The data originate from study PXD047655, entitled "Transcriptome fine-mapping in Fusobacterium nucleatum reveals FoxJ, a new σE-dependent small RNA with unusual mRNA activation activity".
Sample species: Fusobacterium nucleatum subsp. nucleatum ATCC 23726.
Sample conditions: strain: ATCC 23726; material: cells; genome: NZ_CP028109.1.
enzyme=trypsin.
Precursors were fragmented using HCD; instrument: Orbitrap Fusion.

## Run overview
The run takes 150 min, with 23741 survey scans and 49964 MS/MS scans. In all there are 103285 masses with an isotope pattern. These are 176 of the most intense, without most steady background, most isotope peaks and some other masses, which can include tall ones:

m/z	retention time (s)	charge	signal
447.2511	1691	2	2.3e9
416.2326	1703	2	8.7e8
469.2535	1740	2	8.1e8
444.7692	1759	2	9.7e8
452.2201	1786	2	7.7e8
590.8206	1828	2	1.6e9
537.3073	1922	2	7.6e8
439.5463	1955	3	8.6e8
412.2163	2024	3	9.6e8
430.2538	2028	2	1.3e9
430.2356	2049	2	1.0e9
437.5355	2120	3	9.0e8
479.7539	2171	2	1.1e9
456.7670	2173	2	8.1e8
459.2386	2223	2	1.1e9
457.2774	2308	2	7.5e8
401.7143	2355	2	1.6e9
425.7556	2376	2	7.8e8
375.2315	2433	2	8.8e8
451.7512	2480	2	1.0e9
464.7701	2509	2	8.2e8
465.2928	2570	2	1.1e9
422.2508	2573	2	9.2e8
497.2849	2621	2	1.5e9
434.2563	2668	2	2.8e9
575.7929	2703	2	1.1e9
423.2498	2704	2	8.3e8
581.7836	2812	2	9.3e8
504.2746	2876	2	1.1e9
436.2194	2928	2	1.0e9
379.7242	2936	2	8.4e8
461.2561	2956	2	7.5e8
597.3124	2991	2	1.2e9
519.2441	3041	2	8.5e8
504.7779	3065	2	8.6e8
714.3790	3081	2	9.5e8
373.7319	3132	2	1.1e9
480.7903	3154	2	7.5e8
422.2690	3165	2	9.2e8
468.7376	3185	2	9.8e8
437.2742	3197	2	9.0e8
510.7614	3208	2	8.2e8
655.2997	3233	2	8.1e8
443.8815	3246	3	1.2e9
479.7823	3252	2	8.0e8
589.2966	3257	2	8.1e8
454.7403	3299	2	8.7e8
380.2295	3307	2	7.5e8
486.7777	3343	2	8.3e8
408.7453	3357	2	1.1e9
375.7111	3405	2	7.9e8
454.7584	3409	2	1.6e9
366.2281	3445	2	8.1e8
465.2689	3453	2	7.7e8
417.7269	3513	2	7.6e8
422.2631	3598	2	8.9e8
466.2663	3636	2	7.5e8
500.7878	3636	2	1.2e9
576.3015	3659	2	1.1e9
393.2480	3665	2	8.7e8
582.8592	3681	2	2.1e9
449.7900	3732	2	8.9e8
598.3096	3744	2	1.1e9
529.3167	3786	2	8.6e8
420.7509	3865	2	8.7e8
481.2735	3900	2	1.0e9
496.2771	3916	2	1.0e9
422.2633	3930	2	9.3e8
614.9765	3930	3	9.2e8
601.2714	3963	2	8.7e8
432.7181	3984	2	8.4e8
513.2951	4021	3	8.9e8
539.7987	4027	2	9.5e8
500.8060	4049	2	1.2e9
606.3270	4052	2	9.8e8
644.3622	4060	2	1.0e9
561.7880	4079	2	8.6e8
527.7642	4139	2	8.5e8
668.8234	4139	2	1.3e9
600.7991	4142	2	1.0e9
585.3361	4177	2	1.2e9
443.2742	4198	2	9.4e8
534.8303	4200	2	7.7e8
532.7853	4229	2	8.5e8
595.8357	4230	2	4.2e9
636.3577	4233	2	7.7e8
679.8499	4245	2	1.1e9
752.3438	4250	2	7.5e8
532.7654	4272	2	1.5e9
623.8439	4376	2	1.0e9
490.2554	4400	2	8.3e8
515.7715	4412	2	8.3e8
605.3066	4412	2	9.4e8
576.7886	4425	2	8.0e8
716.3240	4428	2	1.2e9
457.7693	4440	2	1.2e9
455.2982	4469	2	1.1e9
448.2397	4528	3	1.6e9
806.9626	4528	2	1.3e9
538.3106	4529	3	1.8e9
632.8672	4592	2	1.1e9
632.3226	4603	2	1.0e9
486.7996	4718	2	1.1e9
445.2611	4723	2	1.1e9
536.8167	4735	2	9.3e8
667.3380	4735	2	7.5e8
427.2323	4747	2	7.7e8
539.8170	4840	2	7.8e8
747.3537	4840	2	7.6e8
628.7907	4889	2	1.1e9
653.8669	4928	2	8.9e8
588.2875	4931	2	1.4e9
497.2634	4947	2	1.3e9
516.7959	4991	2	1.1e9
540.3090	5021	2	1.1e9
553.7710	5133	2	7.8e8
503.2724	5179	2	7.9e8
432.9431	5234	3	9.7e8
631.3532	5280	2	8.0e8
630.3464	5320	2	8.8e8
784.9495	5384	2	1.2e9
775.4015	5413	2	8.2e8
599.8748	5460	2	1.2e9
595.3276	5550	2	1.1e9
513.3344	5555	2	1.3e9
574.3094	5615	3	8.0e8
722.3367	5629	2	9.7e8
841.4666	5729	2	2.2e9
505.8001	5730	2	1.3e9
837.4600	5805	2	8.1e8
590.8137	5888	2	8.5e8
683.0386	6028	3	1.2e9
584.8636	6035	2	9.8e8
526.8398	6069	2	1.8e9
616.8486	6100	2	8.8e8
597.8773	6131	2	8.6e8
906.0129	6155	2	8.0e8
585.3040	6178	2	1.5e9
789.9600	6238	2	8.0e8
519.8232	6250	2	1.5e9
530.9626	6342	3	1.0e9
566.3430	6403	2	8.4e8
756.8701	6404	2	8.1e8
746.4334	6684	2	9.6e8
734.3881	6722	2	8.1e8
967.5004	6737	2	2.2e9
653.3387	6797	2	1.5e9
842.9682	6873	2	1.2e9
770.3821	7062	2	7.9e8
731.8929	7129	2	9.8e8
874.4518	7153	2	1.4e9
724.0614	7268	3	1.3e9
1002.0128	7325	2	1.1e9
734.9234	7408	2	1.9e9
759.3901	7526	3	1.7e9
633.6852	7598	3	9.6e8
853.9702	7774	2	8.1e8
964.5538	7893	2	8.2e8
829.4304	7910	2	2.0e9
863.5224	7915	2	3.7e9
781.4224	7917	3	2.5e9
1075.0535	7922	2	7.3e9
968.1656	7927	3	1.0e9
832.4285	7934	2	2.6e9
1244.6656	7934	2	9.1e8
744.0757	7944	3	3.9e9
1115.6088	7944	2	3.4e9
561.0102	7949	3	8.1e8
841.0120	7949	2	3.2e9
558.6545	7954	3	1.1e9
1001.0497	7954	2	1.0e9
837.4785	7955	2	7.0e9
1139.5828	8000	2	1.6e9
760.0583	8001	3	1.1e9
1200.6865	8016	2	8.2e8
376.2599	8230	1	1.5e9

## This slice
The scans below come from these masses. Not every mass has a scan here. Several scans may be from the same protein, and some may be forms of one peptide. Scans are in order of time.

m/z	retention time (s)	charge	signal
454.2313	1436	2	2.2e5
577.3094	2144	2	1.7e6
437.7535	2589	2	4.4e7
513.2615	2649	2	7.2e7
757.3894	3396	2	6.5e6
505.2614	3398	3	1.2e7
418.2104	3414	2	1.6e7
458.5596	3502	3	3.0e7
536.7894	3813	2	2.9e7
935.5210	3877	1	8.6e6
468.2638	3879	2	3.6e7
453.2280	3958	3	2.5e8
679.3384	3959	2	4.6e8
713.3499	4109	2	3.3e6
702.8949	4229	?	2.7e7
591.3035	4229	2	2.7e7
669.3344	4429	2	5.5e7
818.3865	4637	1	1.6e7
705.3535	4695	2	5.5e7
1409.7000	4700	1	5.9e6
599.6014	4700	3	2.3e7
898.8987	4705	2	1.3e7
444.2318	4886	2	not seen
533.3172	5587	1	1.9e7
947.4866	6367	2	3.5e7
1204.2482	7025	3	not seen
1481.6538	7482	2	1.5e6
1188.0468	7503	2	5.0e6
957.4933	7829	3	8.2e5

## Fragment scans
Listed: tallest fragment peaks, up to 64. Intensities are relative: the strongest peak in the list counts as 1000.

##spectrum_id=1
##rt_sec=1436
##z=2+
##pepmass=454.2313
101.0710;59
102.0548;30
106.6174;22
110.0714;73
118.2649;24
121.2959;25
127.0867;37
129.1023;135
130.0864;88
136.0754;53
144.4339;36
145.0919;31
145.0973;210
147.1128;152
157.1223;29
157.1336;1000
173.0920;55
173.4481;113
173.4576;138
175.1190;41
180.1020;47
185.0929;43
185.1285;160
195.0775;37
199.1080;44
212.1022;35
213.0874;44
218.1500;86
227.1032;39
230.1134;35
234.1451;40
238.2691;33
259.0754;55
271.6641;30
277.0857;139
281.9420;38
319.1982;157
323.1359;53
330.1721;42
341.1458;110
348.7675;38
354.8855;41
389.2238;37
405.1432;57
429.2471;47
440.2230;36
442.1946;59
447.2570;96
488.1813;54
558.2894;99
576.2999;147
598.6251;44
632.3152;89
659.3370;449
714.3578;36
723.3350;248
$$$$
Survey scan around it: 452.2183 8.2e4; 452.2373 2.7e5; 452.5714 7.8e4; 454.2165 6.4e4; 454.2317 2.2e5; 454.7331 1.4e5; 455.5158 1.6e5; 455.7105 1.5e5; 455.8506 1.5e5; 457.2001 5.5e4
Peak annotations: y1 (147.11), y2 (218.15), y3 (319.20), y4 (447.26), y5 (576.30), y6 (723.34), b2 (185.13), y1-18 (129.10), y1-17 (130.09), y4-18 (429.25), y5-18 (558.29), y6-64 (659.34), a2 (157.13), internal-TA-28 (145.10), internal-TA (173.09), internal-QT-18 (212.10), internal-QT (230.11), internal-M(ox)E-18 (259.08), internal-M(ox)E (277.09), internal-M(ox)EQ (405.14), immonium Q (101.07), immonium E (102.05)
Call: AIM(ox)EQTAK (confidence 0.99)

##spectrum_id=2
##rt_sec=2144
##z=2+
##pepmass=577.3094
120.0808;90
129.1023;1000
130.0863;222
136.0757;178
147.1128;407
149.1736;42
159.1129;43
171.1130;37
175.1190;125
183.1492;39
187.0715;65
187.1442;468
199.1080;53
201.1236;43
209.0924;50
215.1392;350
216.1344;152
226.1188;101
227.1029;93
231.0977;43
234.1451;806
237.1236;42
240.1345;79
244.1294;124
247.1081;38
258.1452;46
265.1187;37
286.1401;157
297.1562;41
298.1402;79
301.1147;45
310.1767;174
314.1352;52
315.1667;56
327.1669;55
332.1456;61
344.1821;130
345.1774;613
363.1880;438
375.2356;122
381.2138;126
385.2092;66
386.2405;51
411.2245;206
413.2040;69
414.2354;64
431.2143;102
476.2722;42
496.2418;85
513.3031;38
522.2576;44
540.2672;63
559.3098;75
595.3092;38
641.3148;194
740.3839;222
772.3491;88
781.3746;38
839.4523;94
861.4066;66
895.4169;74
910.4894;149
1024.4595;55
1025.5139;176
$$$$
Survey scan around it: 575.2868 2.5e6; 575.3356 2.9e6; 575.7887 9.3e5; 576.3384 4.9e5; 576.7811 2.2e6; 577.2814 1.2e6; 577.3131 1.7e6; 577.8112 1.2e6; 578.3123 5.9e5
Peak annotations: y1 (147.11), y2 (310.18), y3 (411.22), y4 (540.27), y5 (641.31), y6 (740.38), y7 (839.45), y8 (910.49), y9 (1025.51), b2 (244.13), b3 (315.17), b4 (414.24), b5 (513.30), y1-18 (129.10), y1-17 (130.09), y4-18 (522.26), b2-18 (226.12), b2-17 (227.10), b3-18 (297.16), b3-17 (298.14), a2 (216.13), a4 (386.24), internal-DAV (286.14), internal-TET-18 (314.14), internal-TET (332.15), internal-DAVV (385.21), internal-VTET (431.21), immonium Y (136.08)
Call: KDAVVTETYK (confidence 0.99)
Another precursor seems to contribute: KENGEVDFSK (2+, m/z 576.78): y2 (234.15), b2 (258.15), y3 (381.21), y4 (496.24), y5 (595.31), b7 (772.35), y7 (781.37), y8 (895.42), y9 (1024.46)

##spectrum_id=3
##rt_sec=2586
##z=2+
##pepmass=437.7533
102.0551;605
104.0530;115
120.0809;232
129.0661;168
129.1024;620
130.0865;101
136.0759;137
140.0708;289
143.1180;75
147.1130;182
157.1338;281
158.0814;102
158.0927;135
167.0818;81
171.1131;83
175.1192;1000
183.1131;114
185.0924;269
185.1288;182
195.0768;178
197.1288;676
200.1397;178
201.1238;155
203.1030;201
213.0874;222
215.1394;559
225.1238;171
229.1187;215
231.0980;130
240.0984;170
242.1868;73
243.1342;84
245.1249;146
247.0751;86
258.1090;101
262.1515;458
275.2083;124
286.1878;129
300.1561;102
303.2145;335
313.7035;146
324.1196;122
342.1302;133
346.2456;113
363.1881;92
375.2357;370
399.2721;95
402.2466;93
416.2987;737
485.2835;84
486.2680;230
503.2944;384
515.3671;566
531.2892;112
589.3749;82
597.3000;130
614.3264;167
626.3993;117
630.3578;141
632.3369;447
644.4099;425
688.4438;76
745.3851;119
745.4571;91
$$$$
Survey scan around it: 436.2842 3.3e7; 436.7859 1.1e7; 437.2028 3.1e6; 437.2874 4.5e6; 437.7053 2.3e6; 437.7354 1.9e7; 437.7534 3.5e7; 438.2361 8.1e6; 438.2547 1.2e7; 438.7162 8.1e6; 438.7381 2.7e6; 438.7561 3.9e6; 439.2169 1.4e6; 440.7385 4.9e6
Peak annotations: y1 (147.11), y2 (303.21), y4 (515.37), y5 (644.41), b2 (231.10), y1-18 (129.10), y1-17 (130.09), y2-17 (286.19), y5-18 (626.40), y5-18^2+ (313.70), b2-18 (213.09), b3-18 (342.13), a2 (203.10), immonium E (102.06)
Call: TEEIVRK (confidence 0.65)
Another precursor seems to contribute: MDVEVQR (2+, m/z 438.72): y1 (175.12), b2 (247.08), y3 (402.25), y4 (531.29), y5 (630.36), y6 (745.39)

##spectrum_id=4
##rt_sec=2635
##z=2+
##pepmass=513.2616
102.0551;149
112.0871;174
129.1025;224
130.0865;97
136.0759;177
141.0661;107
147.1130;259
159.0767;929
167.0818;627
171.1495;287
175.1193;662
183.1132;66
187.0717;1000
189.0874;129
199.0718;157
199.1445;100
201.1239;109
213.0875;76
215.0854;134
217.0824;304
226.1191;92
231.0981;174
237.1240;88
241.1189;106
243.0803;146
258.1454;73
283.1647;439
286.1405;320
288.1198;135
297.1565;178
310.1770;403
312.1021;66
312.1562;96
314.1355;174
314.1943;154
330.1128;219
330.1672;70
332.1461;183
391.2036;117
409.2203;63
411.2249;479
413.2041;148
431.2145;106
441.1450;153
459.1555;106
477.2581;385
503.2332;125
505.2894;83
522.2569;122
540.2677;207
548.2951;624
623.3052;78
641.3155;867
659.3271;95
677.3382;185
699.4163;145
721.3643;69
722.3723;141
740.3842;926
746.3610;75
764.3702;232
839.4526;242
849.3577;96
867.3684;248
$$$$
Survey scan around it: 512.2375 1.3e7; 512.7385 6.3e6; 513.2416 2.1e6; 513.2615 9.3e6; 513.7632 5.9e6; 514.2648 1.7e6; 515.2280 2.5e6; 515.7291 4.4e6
Against scan 2, this peptide measures about 128.10 Da lighter. Shared peaks include scan 2's y1, y2, y3, y4, y5, y6 and y7. Moved by the same mass: that scan's b3 to 187.07 (b2 here), b4 to 286.14 (b3 here).
Peak annotations: y1 (147.11), y2 (310.18), y3 (411.22), y4 (540.27), y5 (641.32), y6 (740.38), y7 (839.45), b2 (187.07), b3 (286.14), y1-18 (129.10), y1-17 (130.09), y4-18 (522.26), y5-18 (623.31), y5-18^2+ (312.16), y6-18 (722.37), a2 (159.08), a3 (258.15), internal-VV-28 (171.15), internal-VT-18 (183.11), internal-VV (199.14), internal-VT (201.12), internal-TE-18 (213.09), internal-TE (231.10), internal-TET-18 (314.14), internal-VTE (330.17), internal-TET (332.15), internal-VTET (431.21), immonium E (102.06), immonium Y (136.08)
Call: DAVVTETYK (confidence 0.99)

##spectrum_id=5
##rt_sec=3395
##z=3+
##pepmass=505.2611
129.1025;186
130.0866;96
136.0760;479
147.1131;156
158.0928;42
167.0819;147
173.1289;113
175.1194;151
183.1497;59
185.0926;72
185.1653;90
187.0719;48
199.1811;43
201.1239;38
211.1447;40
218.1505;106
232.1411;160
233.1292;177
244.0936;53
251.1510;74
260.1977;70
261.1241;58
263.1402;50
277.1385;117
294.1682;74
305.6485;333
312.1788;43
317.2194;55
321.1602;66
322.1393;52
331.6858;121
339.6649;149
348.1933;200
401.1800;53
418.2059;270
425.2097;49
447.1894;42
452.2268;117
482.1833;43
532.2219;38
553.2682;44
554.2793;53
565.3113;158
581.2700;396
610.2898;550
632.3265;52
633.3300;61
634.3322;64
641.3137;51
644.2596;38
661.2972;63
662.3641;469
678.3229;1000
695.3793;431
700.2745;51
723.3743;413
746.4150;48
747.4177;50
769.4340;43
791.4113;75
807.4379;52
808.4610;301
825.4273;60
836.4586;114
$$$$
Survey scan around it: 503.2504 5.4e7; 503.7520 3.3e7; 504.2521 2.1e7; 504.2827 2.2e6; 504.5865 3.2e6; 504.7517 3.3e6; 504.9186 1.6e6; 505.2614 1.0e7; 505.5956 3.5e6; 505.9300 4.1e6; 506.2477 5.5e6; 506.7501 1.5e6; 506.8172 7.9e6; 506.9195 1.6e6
Peak annotations: y1 (175.12), y2 (232.14), y4 (418.21), y5 (581.27), y6 (678.32), y6^2+ (339.66), y7 (791.41), b2 (294.17), b3 (425.21), b4 (553.27), b4^2+ (277.14), b5 (610.29), b5^2+ (305.65), b6 (723.37), b7 (836.46), y1-17 (158.09), y4-17 (401.18), y6-17 (661.30), a6 (695.38), a7 (808.46), internal-LP-28 (183.15), internal-GE (187.07), internal-LP (211.14), internal-PY-28 (233.13), internal-GEG (244.09), internal-PY (261.12), internal-PYGE (447.19), immonium Y (136.08)
Call: RHMQGLLPYGEGR (confidence 0.99)

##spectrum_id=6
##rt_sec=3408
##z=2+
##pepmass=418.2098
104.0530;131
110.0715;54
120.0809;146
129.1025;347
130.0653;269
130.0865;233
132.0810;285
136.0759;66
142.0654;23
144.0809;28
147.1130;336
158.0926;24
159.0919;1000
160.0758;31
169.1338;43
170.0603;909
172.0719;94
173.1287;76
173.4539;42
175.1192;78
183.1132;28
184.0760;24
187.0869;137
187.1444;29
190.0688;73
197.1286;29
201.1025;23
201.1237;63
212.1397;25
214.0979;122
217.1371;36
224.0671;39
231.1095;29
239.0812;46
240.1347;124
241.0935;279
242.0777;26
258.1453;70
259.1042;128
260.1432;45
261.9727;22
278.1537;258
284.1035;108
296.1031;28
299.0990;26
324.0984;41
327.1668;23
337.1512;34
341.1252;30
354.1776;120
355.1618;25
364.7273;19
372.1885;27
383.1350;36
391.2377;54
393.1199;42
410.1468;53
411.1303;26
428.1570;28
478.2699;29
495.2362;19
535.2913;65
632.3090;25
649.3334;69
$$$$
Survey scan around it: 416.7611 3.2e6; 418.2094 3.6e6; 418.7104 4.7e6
Peak annotations: y1 (147.11), y2 (278.15), y3 (391.24), y4 (478.27), y5 (535.29), y6 (649.33), y1-18 (129.10), y1-17 (130.09), y2-18 (260.14), y6-17 (632.31), b2-17 (284.10), b3-17 (341.13), b4-17 (428.16), internal-GSL-18 (240.13), internal-NGS-18 (241.09), internal-GSL (258.15), internal-NGS (259.10), internal-NGSL (372.19), immonium M (104.05), immonium W (159.09)
Call: WNGSLMK (confidence 0.70) or WNGSIMK (confidence 0.25)

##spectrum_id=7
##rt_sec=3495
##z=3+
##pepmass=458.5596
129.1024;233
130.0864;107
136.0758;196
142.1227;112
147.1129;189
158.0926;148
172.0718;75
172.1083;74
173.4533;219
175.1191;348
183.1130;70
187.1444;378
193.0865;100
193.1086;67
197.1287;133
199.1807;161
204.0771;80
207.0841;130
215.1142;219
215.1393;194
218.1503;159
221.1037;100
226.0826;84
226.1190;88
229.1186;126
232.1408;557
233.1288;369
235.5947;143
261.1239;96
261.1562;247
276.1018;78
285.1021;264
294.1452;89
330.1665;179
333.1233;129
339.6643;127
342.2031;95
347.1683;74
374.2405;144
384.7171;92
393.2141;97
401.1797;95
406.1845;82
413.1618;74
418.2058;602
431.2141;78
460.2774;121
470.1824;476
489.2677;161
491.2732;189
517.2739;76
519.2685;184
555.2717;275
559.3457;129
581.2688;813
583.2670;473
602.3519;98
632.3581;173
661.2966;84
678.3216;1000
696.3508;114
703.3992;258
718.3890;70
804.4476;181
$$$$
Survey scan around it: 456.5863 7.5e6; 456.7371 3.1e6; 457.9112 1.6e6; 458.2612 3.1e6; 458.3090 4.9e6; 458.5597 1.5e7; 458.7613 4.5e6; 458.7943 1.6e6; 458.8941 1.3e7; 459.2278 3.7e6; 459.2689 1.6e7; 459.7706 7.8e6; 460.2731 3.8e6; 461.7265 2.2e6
Against scan 5, this peptide measures about 140.10 Da lighter. Recurring here: scan 5's y1, y2, y4, y5, y6 and y6^2+. Moved by the same mass, divided by the ion's charge: that scan's b3 to 285.10 (b2 here), b4 to 413.16 (b3 here), b4^2+ to 207.08 (b3^2+ here), b5 to 470.18 (b4 here), b5^2+ to 235.59 (b4^2+ here).
Peak annotations: y1 (175.12), y2 (232.14), y4 (418.21), y5 (581.27), y6 (678.32), y6^2+ (339.66), b2 (285.10), b3 (413.16), b3^2+ (207.08), b4 (470.18), b4^2+ (235.59), b5 (583.27), b6 (696.35), y1-17 (158.09), y2-17 (215.11), y4-17 (401.18), y6-17 (661.30), b2-64 (221.10), b4-64 (406.18), b5-64 (519.27), a5 (555.27), internal-PY-28 (233.13), internal-PY (261.12), internal-M(ox)Q (276.10), internal-M(ox)QG (333.12), immonium Y (136.08)
Call: HM(ox)QGLLPYGEGR (confidence 0.99)

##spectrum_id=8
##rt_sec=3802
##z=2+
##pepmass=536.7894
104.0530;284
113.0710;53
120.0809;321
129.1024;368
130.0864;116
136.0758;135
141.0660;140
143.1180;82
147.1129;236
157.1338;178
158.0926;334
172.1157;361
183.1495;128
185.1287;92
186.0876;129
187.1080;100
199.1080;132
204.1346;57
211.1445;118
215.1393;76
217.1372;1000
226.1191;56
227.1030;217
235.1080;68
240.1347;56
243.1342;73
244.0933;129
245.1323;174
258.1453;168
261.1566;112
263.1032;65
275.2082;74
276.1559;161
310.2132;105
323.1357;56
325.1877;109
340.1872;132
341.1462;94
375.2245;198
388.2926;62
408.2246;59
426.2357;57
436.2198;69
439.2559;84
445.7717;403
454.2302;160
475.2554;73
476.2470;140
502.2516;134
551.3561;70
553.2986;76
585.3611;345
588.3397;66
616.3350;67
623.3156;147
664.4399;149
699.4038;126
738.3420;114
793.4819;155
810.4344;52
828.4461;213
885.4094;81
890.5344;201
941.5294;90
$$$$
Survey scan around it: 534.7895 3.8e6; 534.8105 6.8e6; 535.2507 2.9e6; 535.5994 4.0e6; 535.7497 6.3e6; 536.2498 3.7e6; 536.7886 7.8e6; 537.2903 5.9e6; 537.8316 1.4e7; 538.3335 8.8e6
Peak annotations: y1 (147.11), y2 (276.16), y3 (375.22), y5 (585.36), y6 (699.40), y7 (828.45), y8 (941.53), b2 (245.13), y1-18 (129.10), y1-17 (130.09), y2-18 (258.15), y7-18 (810.43), a2 (217.14), internal-PIV (310.21), internal-ENP-18 (323.14), internal-NPI (325.19), internal-ENP (341.15), internal-PIVE (439.26), internal-LENP (454.23), immonium M (104.05)
Call: MLENPIVEK (confidence 0.99)

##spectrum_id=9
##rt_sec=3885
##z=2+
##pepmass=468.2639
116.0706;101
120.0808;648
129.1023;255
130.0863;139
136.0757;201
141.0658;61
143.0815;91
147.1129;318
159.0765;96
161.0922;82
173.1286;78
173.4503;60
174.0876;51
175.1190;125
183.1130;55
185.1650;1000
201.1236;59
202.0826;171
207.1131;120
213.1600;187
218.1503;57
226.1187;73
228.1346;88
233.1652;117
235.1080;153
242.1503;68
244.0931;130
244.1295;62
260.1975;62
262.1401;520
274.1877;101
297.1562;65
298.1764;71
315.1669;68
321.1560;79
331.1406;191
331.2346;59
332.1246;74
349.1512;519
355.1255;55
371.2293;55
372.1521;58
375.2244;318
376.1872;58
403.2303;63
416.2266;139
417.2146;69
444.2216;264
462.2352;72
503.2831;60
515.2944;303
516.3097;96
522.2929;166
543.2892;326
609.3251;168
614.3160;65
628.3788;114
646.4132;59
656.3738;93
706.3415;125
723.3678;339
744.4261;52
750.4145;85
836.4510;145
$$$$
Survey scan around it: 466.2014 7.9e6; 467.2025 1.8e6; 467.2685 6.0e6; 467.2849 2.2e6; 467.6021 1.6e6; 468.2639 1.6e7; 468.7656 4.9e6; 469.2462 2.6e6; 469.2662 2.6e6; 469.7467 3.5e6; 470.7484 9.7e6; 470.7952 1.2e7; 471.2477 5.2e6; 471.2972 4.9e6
Peak annotations: y1 (147.11), y2 (262.14), y3 (375.22), y4 (522.29), y5 (609.33), y6 (723.37), y7 (836.45), b2 (213.16), y1-18 (129.10), y1-17 (130.09), y2-18 (244.13), y6-17 (706.34), b5-18 (543.29), b6-18 (656.37), a2 (185.17), internal-NS-28 (174.09), internal-NS (202.08), internal-SF-28 (207.11), internal-LN (228.13), internal-SF (235.11), internal-LNS-18 (297.16), internal-LNS (315.17), internal-NSF-18 (331.14), internal-NSF (349.15), internal-FID (376.19), internal-LNSF (462.24), immonium F (120.08)
Call: VLNSFIDK (confidence 0.99)

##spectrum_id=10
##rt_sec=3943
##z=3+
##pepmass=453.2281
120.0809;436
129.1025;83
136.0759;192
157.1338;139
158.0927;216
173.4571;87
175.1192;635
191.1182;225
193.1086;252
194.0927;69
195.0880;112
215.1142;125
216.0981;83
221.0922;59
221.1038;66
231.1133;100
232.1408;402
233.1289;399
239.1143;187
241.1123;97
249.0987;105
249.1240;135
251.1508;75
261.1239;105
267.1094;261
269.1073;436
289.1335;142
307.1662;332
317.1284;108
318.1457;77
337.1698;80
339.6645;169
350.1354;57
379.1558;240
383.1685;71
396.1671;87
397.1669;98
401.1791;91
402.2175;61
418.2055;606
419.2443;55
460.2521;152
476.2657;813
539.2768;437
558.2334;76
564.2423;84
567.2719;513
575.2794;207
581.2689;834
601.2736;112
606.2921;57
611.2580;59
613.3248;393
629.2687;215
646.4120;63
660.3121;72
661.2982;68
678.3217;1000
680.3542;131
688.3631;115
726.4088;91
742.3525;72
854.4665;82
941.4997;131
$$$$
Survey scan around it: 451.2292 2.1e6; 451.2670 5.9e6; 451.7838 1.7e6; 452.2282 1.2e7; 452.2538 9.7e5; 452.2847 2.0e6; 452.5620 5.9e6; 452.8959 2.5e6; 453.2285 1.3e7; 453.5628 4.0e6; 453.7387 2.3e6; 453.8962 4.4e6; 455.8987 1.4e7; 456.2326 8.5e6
Relative to scan 7, this peptide measures about 15.99 Da lighter. The peaks in common include scan 7's y1, y2, y4, y5, y6 and y6^2+. Shifted by that mass: scan 7's b2 to 269.11, b3 to 397.17, b5 to 567.27, b6 to 680.35.
Peak annotations: y1 (175.12), y2 (232.14), y4 (418.21), y5 (581.27), y6 (678.32), y6^2+ (339.66), b2 (269.11), b3 (397.17), b5 (567.27), b6 (680.35), y1-17 (158.09), y2-17 (215.11), y4-17 (401.18), y5-17 (564.24), y6-18 (660.31), y6-17 (661.30), b3-18 (379.16), a2 (241.11), a5 (539.28), internal-YG (221.09), internal-PY-28 (233.13), internal-PY (261.12), internal-MQG (317.13), internal-PYG (318.15), internal-YGE (350.14), immonium Y (136.08)
Call: HMQGLLPYGEGR (confidence 0.99)
Another precursor seems to contribute: HEFSGALHGLMR (3+, m/z 452.23): b2 (267.11), y3 (419.24), y4 (476.27), b5 (558.23), y5 (613.32), b6 (629.27), y6 (726.41), b7 (742.35), y8 (854.47), y9 (941.50)

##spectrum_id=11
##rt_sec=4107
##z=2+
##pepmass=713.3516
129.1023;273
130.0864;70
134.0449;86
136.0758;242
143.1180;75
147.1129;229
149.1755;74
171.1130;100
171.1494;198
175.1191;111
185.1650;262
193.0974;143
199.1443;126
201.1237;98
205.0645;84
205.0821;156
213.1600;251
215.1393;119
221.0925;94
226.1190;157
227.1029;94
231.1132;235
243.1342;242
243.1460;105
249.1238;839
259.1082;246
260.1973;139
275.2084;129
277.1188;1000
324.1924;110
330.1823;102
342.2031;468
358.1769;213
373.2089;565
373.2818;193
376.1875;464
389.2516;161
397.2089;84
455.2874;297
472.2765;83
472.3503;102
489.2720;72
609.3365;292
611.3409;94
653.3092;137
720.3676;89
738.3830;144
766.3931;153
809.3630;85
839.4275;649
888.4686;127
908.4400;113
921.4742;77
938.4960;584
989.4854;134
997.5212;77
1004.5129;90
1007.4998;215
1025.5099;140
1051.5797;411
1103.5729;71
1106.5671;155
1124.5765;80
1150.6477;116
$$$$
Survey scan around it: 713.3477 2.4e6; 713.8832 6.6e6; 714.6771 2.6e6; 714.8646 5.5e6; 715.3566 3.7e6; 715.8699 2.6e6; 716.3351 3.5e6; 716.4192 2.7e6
Peak annotations: y1 (147.11), y3 (373.21), y4 (472.28), y8 (888.47), b2 (221.09), y1-18 (129.10), y1-17 (130.09), a2 (193.10), immonium Y (136.08)
Call: GYM(ox)GITSVEVPEK (confidence 0.90)
Another precursor seems to contribute: EFVIVTEGYNKK (2+, m/z 713.88): y2 (275.21), b2 (277.12), b3 (376.19), y3 (389.25), b4 (489.27), y5 (609.34), y6 (738.38), y7 (839.43), y8 (938.50), y9 (1051.58), y10 (1150.65)

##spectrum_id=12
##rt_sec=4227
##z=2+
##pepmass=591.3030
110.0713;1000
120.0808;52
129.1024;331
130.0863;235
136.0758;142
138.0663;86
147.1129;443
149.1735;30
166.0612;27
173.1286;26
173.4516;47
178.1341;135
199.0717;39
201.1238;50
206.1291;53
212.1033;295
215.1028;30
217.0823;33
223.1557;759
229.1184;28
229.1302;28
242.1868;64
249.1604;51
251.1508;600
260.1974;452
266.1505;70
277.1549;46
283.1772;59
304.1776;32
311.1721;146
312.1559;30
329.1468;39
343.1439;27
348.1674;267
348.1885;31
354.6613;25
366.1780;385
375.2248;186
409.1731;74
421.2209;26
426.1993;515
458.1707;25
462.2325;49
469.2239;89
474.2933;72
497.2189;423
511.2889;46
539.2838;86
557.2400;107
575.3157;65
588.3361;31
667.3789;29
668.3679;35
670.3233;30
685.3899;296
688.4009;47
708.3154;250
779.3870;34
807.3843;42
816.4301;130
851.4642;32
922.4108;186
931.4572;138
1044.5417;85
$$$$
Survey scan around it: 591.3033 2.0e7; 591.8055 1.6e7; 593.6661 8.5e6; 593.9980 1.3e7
Peak annotations: y1 (147.11), y2 (260.20), y3 (375.22), y4 (474.29), y5 (588.34), y6 (685.39), y7 (816.43), y8 (931.46), y9 (1044.54), b2 (251.15), b3 (366.18), b4 (497.22), b6 (708.32), b6^2+ (354.66), b7 (807.38), b8 (922.41), y1-18 (129.10), y1-17 (130.09), y2-18 (242.19), y6-18 (667.38), y6-17 (668.37), b3-18 (348.17), a2 (223.16), a4 (469.22), a7 (779.39), internal-LD-28 (201.12), internal-PN (212.10), internal-VD (215.10), internal-LD (229.12), internal-PNV (311.17), internal-NVD (329.15), internal-MPN (343.14), internal-PNVD (426.20), internal-DMPN (458.17), internal-PNVDL (539.28), immonium H (110.07)
Call: HLDMPNVDLK (confidence 0.99)

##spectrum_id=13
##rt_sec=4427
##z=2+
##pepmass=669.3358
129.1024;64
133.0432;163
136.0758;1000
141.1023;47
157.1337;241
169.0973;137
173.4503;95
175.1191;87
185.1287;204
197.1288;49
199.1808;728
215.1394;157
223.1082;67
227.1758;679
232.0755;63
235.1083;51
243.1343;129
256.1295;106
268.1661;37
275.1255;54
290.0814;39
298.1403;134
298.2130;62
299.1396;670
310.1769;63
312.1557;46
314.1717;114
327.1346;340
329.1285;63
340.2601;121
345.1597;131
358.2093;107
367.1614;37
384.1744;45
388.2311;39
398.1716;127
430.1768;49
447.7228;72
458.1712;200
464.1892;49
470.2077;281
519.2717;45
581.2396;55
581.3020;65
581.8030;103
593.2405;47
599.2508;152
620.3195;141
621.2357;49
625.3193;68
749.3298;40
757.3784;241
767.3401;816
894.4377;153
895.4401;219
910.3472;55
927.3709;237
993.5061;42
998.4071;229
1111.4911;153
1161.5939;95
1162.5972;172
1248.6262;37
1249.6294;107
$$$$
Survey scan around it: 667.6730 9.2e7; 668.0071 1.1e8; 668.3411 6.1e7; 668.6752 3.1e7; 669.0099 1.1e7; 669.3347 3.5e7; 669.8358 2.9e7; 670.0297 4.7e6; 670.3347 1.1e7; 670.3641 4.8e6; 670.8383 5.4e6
Peak annotations: y2 (310.18), y3 (470.21), y4 (599.25), y6 (767.34), y6^2+ (384.17), y7 (927.37), y7^2+ (464.19), y8 (998.41), y9 (1111.49), b2 (227.18), b3 (340.26), y1-18 (129.10), y4-18 (581.24), y5-17^2+ (327.13), y6-18 (749.33), y7-17 (910.35), a2 (199.18), internal-PA-28 (141.10), internal-LA-28 (157.13), internal-PA (169.10), internal-LA (185.13), internal-AC(cam) (232.08), internal-EC(cam) (290.08), internal-PAE (298.14), internal-LLA (298.21), internal-AC(cam)P (329.13), internal-LAC(cam) (345.16), internal-C(cam)PAE (458.17), internal-PAEC(cam)Y (621.24), immonium C(cam) (133.04), immonium Y (136.08)
Call: LLLAC(cam)PAEC(cam)YK (confidence 0.99)

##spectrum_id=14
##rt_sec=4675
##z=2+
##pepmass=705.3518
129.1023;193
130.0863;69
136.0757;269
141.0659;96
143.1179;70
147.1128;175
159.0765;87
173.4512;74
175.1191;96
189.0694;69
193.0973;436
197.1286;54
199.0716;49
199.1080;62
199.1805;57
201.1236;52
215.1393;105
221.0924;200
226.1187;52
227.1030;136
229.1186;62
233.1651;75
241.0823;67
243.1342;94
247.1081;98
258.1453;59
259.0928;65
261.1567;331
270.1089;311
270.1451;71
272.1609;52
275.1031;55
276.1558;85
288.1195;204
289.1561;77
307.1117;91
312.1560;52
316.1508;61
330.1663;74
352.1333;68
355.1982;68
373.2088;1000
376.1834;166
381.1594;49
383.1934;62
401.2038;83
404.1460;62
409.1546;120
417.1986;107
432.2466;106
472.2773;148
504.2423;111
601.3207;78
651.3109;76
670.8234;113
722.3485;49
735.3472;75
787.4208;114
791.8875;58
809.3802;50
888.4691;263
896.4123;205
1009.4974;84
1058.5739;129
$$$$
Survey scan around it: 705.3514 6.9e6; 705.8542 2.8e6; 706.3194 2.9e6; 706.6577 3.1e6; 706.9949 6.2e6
Compared with scan 11, the neutral mass is about 16.00 Da lighter. Recurring here: that scan's b2, y1, y3, y4 and y8.
Peak annotations: y1 (147.11), y2 (276.16), y3 (373.21), y4 (472.28), y5 (601.32), y7 (787.42), y8 (888.47), y10 (1058.57), b2 (221.09), b3 (352.13), b4 (409.15), b8 (809.38), y1-18 (129.10), y1-17 (130.09), y2-18 (258.15), y3-18 (355.20), a2 (193.10), a4 (381.16), internal-MG (189.07), internal-VP (197.13), internal-PE-28 (199.11), internal-VE-28 (201.12), internal-IT (215.14), internal-PE (227.10), internal-VE (229.12), internal-GIT (272.16), internal-SVE (316.15), internal-TSVE (417.20), immonium Y (136.08)
Call: GYMGITSVEVPEK (confidence 0.99)

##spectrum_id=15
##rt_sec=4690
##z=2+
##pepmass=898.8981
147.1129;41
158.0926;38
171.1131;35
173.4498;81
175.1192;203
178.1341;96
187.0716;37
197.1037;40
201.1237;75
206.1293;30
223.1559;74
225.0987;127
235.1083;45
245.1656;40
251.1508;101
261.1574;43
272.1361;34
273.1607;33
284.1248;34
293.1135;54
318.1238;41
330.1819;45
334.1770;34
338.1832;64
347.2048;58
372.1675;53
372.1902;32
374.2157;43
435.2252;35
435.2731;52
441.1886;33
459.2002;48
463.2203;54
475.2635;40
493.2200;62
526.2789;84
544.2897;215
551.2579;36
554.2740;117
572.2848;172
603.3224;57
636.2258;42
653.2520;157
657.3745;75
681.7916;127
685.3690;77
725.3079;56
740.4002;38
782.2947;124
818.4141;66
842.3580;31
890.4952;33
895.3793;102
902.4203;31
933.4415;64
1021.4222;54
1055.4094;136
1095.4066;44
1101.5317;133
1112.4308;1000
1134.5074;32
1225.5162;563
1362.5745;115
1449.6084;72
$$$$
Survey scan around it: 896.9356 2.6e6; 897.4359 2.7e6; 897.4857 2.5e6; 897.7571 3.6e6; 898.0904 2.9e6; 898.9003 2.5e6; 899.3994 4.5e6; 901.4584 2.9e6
Peak annotations: y1 (175.12), y4 (493.22), y5 (653.25), y6 (782.29), y7 (895.38), y8 (1055.41), y9 (1112.43), y10 (1225.52), y11 (1362.57), y11^2+ (681.79), y12 (1449.61), y12^2+ (725.31), y14^2+ (842.36), b2 (201.12), b4 (435.23), b5 (572.28), b6 (685.37), b8 (902.42), y1-17 (158.09), y2-17 (318.12), y5-17 (636.23), y9-17 (1095.41), b3-18 (330.18), b5-18 (554.27), a5 (544.29), a6 (657.37), internal-LG (171.11), internal-SH-28 (197.10), internal-HL-28 (223.16), internal-SH (225.10), internal-SF (235.11), internal-HL (251.15), internal-SHL (338.18), internal-FSH (372.17), internal-SFSH (459.20)
Call: LSFSHLGC(cam)LEC(cam)GTC(cam)R (confidence 0.99)
Another precursor seems to contribute: GAIGSNISIEGYGEQNPADTNQTAAGR (3+, m/z 897.76): y4 (374.22), y5 (475.26), y6 (603.32), y8 (818.41), y9 (933.44), y11 (1101.53)

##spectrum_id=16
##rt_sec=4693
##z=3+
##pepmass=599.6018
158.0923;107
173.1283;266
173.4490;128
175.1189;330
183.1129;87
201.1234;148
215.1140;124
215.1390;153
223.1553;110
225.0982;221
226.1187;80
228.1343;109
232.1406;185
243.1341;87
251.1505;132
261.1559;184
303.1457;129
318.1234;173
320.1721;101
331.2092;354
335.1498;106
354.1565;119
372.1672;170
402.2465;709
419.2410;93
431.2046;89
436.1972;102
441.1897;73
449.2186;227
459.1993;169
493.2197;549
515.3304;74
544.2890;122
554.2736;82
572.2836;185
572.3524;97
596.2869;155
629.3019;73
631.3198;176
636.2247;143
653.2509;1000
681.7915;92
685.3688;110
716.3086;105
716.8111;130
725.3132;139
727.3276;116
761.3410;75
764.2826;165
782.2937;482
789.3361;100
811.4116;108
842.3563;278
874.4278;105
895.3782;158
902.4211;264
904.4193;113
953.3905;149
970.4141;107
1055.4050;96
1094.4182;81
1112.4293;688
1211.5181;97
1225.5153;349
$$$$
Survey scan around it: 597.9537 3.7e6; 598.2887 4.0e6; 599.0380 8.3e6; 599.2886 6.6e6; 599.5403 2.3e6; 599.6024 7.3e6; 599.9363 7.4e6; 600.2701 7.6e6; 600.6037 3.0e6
The same neutral mass as scan 15, at another charge and at about the same time. Shared peaks include scan 15's y6, y7, y8, y9, y10, y11^2+, y12^2+ and y14^2+.
Peak annotations: y1 (175.12), y2 (335.15), y3 (436.20), y4 (493.22), y5 (653.25), y6 (782.29), y7 (895.38), y8 (1055.41), y9 (1112.43), y10 (1225.52), y11^2+ (681.79), y12^2+ (725.31), y14^2+ (842.36), b2 (201.12), b5 (572.28), b6 (685.37), b8 (902.42), y1-17 (158.09), y2-17 (318.12), y5-17 (636.22), y6-18 (764.28), y9-18 (1094.42), b2-18 (183.11), b5-18 (554.27), a2 (173.13), a5 (544.29), a8 (874.43), internal-LE-28 (215.14), internal-HL-28 (223.16), internal-SH (225.10), internal-LE (243.13), internal-HL (251.15), internal-FSH-18 (354.16), internal-FSH (372.17), internal-SFSH (459.20)
Call: LSFSHLGC(cam)LEC(cam)GTC(cam)R (confidence 0.99)

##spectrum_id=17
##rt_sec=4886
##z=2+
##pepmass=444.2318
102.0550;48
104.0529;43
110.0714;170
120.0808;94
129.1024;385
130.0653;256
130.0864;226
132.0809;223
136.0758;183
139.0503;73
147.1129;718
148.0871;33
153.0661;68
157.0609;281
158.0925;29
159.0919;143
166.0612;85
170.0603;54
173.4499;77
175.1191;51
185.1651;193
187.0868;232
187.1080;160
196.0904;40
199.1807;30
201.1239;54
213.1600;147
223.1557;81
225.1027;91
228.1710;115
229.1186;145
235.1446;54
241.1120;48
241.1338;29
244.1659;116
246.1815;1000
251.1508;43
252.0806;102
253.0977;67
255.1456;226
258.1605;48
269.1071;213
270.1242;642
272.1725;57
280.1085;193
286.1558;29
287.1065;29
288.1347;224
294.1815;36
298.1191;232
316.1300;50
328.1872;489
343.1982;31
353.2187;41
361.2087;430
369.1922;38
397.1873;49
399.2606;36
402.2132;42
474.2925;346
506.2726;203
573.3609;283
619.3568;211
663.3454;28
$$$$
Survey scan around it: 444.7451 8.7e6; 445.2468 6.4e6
Peak annotations: y1 (175.12), y2 (272.17), y4 (506.27), y5 (619.36), b2 (269.11), y1-17 (158.09), y2-17 (255.15), y3-17 (402.21), a2 (241.11), immonium M (104.05), immonium H (110.07), immonium F (120.08)
Call: MHISFPR (confidence 0.35)

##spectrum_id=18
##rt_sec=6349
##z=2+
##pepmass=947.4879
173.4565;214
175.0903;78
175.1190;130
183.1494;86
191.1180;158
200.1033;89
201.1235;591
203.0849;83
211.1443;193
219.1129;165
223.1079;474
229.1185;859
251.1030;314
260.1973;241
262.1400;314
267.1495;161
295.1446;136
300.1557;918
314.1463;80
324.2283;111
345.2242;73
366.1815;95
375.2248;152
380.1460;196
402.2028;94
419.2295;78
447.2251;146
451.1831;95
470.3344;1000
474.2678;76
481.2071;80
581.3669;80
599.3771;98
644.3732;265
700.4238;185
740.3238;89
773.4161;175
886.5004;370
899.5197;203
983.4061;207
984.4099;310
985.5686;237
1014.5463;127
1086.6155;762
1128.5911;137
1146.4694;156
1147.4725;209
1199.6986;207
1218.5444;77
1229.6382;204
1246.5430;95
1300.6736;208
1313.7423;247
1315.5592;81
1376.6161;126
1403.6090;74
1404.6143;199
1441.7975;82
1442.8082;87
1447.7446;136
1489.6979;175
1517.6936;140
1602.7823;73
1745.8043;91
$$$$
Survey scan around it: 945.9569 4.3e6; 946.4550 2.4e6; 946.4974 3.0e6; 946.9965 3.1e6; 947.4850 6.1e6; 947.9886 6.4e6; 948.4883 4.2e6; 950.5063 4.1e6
Peak annotations: y2 (260.20), y4 (470.33), y5 (599.38), y6 (700.42), y8 (899.52), y9 (1014.55), y10 (1128.59), y11 (1229.64), y12 (1300.67), y13 (1447.74), b2 (229.12), b3 (300.16), b4 (447.23), y5-18 (581.37), a2 (201.12), a4 (419.23), internal-PLL (324.23), internal-AFF (366.18)
Call: DIAFFATNDAQTEPLLK (confidence 0.70) or DIAFFATNDAQTEPLIK (confidence 0.25)

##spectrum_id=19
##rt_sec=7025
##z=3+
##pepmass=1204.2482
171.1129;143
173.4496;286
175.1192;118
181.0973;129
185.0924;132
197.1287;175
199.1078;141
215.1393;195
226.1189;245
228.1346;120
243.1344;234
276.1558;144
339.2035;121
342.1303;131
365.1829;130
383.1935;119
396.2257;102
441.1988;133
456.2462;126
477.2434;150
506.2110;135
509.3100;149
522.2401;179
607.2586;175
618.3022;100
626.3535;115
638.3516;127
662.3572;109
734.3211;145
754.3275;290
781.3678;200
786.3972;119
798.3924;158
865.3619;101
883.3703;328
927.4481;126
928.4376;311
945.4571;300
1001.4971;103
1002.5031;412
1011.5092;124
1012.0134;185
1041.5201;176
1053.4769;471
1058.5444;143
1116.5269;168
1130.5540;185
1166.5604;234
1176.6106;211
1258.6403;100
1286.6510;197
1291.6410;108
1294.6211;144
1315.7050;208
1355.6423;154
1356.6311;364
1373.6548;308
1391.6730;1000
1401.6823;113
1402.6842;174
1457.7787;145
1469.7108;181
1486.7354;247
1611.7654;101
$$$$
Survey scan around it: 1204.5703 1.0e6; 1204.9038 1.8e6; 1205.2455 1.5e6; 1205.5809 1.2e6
Peak annotations: y2 (276.16), y4 (506.21), y5 (607.26), y6 (754.33), y7 (883.37), y9 (1053.48), y10 (1166.56), y12 (1294.62), y13 (1391.67), y15 (1611.77), b8 (798.39), b9 (945.46), b10 (1058.54), b13 (1373.65), b14 (1486.74), y7-18 (865.36), b7-17 (618.30), b8-17 (781.37), b9-18 (927.45), b9-17 (928.44), b10-17 (1041.52), b13-18 (1355.64), b13-17 (1356.63), b14-17 (1469.71), internal-LG (171.11), internal-PT-18 (181.10), internal-PS (185.09), internal-PT (199.11), internal-IE-28 (215.14), internal-PGA (226.12), internal-IE (243.13), internal-PGAL (339.20), internal-PSPT (383.19), internal-PGALG (396.23), internal-PGALGI (509.31)
Call: QIAAHGGYFIEADLPSPTMGYPGALGIEFTDDEK (confidence 0.90)

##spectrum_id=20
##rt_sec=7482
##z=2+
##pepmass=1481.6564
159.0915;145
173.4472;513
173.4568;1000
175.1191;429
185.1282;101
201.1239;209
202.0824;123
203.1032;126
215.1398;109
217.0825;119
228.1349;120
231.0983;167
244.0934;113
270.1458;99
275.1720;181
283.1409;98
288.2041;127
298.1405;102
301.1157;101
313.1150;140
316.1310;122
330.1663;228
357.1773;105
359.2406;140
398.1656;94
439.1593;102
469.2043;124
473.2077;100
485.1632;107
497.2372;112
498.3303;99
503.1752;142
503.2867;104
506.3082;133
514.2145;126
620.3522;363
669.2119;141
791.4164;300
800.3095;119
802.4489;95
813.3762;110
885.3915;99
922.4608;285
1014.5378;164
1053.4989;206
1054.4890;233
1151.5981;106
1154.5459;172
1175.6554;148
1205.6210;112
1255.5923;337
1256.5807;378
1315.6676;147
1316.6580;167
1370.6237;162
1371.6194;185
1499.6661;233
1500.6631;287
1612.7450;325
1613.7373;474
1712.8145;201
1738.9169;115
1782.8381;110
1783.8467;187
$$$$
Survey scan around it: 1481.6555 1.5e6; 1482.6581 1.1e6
Peak annotations: no ion series assigned
Call: no confident match

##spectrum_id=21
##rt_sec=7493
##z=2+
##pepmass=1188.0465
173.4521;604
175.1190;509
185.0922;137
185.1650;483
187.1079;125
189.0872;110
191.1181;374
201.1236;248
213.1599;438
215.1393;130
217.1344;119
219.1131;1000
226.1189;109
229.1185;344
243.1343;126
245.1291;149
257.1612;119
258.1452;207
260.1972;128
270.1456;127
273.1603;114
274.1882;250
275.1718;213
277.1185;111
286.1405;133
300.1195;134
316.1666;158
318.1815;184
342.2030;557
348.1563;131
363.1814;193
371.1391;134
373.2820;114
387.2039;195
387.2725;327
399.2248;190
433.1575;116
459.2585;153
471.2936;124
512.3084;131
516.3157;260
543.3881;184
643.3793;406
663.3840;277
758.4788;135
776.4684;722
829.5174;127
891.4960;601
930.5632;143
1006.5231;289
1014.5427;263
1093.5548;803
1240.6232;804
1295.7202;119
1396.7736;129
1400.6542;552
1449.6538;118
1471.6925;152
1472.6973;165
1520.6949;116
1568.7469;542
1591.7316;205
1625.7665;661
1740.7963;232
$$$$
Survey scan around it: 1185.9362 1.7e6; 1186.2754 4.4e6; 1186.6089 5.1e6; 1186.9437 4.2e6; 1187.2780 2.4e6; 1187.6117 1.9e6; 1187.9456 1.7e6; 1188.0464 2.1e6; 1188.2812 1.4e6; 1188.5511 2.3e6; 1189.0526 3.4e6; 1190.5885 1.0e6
Peak annotations: y1 (175.12), y2 (274.19), y3 (387.27), y4 (516.32), y5 (663.38), y6 (776.47), y7 (891.50), y8 (1006.52), y9 (1093.55), y10 (1240.62), y11 (1400.65), y12 (1471.69), y13 (1568.75), y14 (1625.77), y15 (1740.80), b2 (219.11), b3 (318.18), y2-17 (257.16), b4-18 (387.20), a2 (191.12), internal-IV-28 (185.17), internal-VS (187.11), internal-ST (189.09), internal-DL-28 (201.12), internal-IV (213.16), internal-EI-28 (215.14), internal-GPA (226.12), internal-DL (229.12), internal-EI (243.13), internal-AVS (258.15), internal-FE (277.12), internal-EIV (342.20), internal-STED (433.16), y12 13C (1472.70)
Call: FAVSTEDGPAC(cam)FSDDLFEIVR (confidence 0.99)

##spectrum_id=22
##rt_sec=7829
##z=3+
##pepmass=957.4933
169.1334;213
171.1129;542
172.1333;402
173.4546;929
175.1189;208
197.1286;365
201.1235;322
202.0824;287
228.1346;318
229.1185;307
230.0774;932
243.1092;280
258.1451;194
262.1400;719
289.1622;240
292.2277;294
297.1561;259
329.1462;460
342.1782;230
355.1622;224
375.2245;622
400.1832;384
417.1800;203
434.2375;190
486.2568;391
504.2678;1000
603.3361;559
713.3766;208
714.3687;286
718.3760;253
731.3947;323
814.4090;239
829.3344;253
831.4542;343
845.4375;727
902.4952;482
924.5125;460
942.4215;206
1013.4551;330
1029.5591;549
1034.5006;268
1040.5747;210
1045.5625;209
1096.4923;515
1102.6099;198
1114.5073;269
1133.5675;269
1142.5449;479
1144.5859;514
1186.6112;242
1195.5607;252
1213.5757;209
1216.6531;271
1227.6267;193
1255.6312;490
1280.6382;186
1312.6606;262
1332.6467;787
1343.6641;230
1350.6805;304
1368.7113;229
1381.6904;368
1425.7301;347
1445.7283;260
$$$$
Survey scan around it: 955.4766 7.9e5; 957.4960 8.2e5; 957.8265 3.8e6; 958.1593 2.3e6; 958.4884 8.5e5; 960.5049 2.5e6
Peak annotations: no ion series assigned
Call: unassigned

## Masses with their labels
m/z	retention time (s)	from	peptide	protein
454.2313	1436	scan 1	AIM(ox)EQTAK	Lipoprotein (Q8RHU4)
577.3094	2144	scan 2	KDAVVTETYK	rpmI
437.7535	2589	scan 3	TEEIVRK (uncertain)	-
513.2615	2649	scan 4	DAVVTETYK	rpmI
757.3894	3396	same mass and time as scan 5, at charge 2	RHMQGLLPYGEGR	rpmI
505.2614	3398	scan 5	RHMQGLLPYGEGR	rpmI
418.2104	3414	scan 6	WNGSLMK (I or L uncertain)	Lipoprotein (Q8RHU4)
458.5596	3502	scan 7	HM(ox)QGLLPYGEGR	rpmI
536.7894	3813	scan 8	MLENPIVEK	Lipoprotein (D5REE6)
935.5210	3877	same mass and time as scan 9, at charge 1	VLNSFIDK	Lipoprotein (D5REE6)
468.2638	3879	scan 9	VLNSFIDK	Lipoprotein (D5REE6)
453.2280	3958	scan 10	HMQGLLPYGEGR	rpmI
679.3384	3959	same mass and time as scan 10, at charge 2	HMQGLLPYGEGR	rpmI
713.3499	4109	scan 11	GYM(ox)GITSVEVPEK	Lipoprotein (Q8RHU4)
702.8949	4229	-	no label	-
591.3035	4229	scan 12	HLDMPNVDLK	Polysaccharide deacetylase (D5RBH1)
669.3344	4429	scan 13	LLLAC(cam)PAEC(cam)YK	Ferredoxin family protein (D5REM3)
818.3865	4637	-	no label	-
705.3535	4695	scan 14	GYMGITSVEVPEK	Lipoprotein (Q8RHU4)
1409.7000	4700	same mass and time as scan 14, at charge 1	GYMGITSVEVPEK	Lipoprotein (Q8RHU4)
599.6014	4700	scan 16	LSFSHLGC(cam)LEC(cam)GTC(cam)R	Ferredoxin family protein (D5REM3)
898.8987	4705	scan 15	LSFSHLGC(cam)LEC(cam)GTC(cam)R	Ferredoxin family protein (D5REM3)
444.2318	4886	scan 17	MHISFPR (only a guess)	Lipoprotein (Q8RHU4), if the peptide is right
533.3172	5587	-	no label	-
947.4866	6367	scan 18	DIAFFATNDAQTEPLLK (I or L uncertain)	Lipoprotein (Q8RHU4)
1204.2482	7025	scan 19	QIAAHGGYFIEADLPSPTMGYPGALGIEFTDDEK	Lipoprotein (Q8RHU4)
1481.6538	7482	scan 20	no label	-
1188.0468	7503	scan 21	FAVSTEDGPAC(cam)FSDDLFEIVR	Polysaccharide deacetylase (D5RBH1)
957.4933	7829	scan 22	no label	-

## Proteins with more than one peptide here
- Scans 1, 6, 11, 14, 18 and 19: 5 peptides of Lipoprotein (FN1899, Q8RHU4). These scans cover residues 200-207, 248-298, 369-375 and 398-410 of its 416 residues. Scan 17 may belong here too.
- Scans 2, 4, 5, 7 and 10: 4 peptides of Large ribosomal subunit protein bL35 (rpmI, Q8RGH1). These scans cover residues 46-68 of its 68 residues.
- Scans 8 and 9: 2 peptides of Lipoprotein (HMPREF0397_1581, D5REE6). These scans cover residues 46-54 and 87-94 of its 107 residues.
- Scans 12 and 21: 2 peptides of Polysaccharide deacetylase (HMPREF0397_0556, D5RBH1). These scans cover residues 239-248 and 294-314 of its 360 residues.
- Scans 13, 15 and 16: 2 peptides of Ferredoxin family protein (HMPREF0397_1658, D5REM3). These scans cover residues 39-49 and 55-69 of its 94 residues.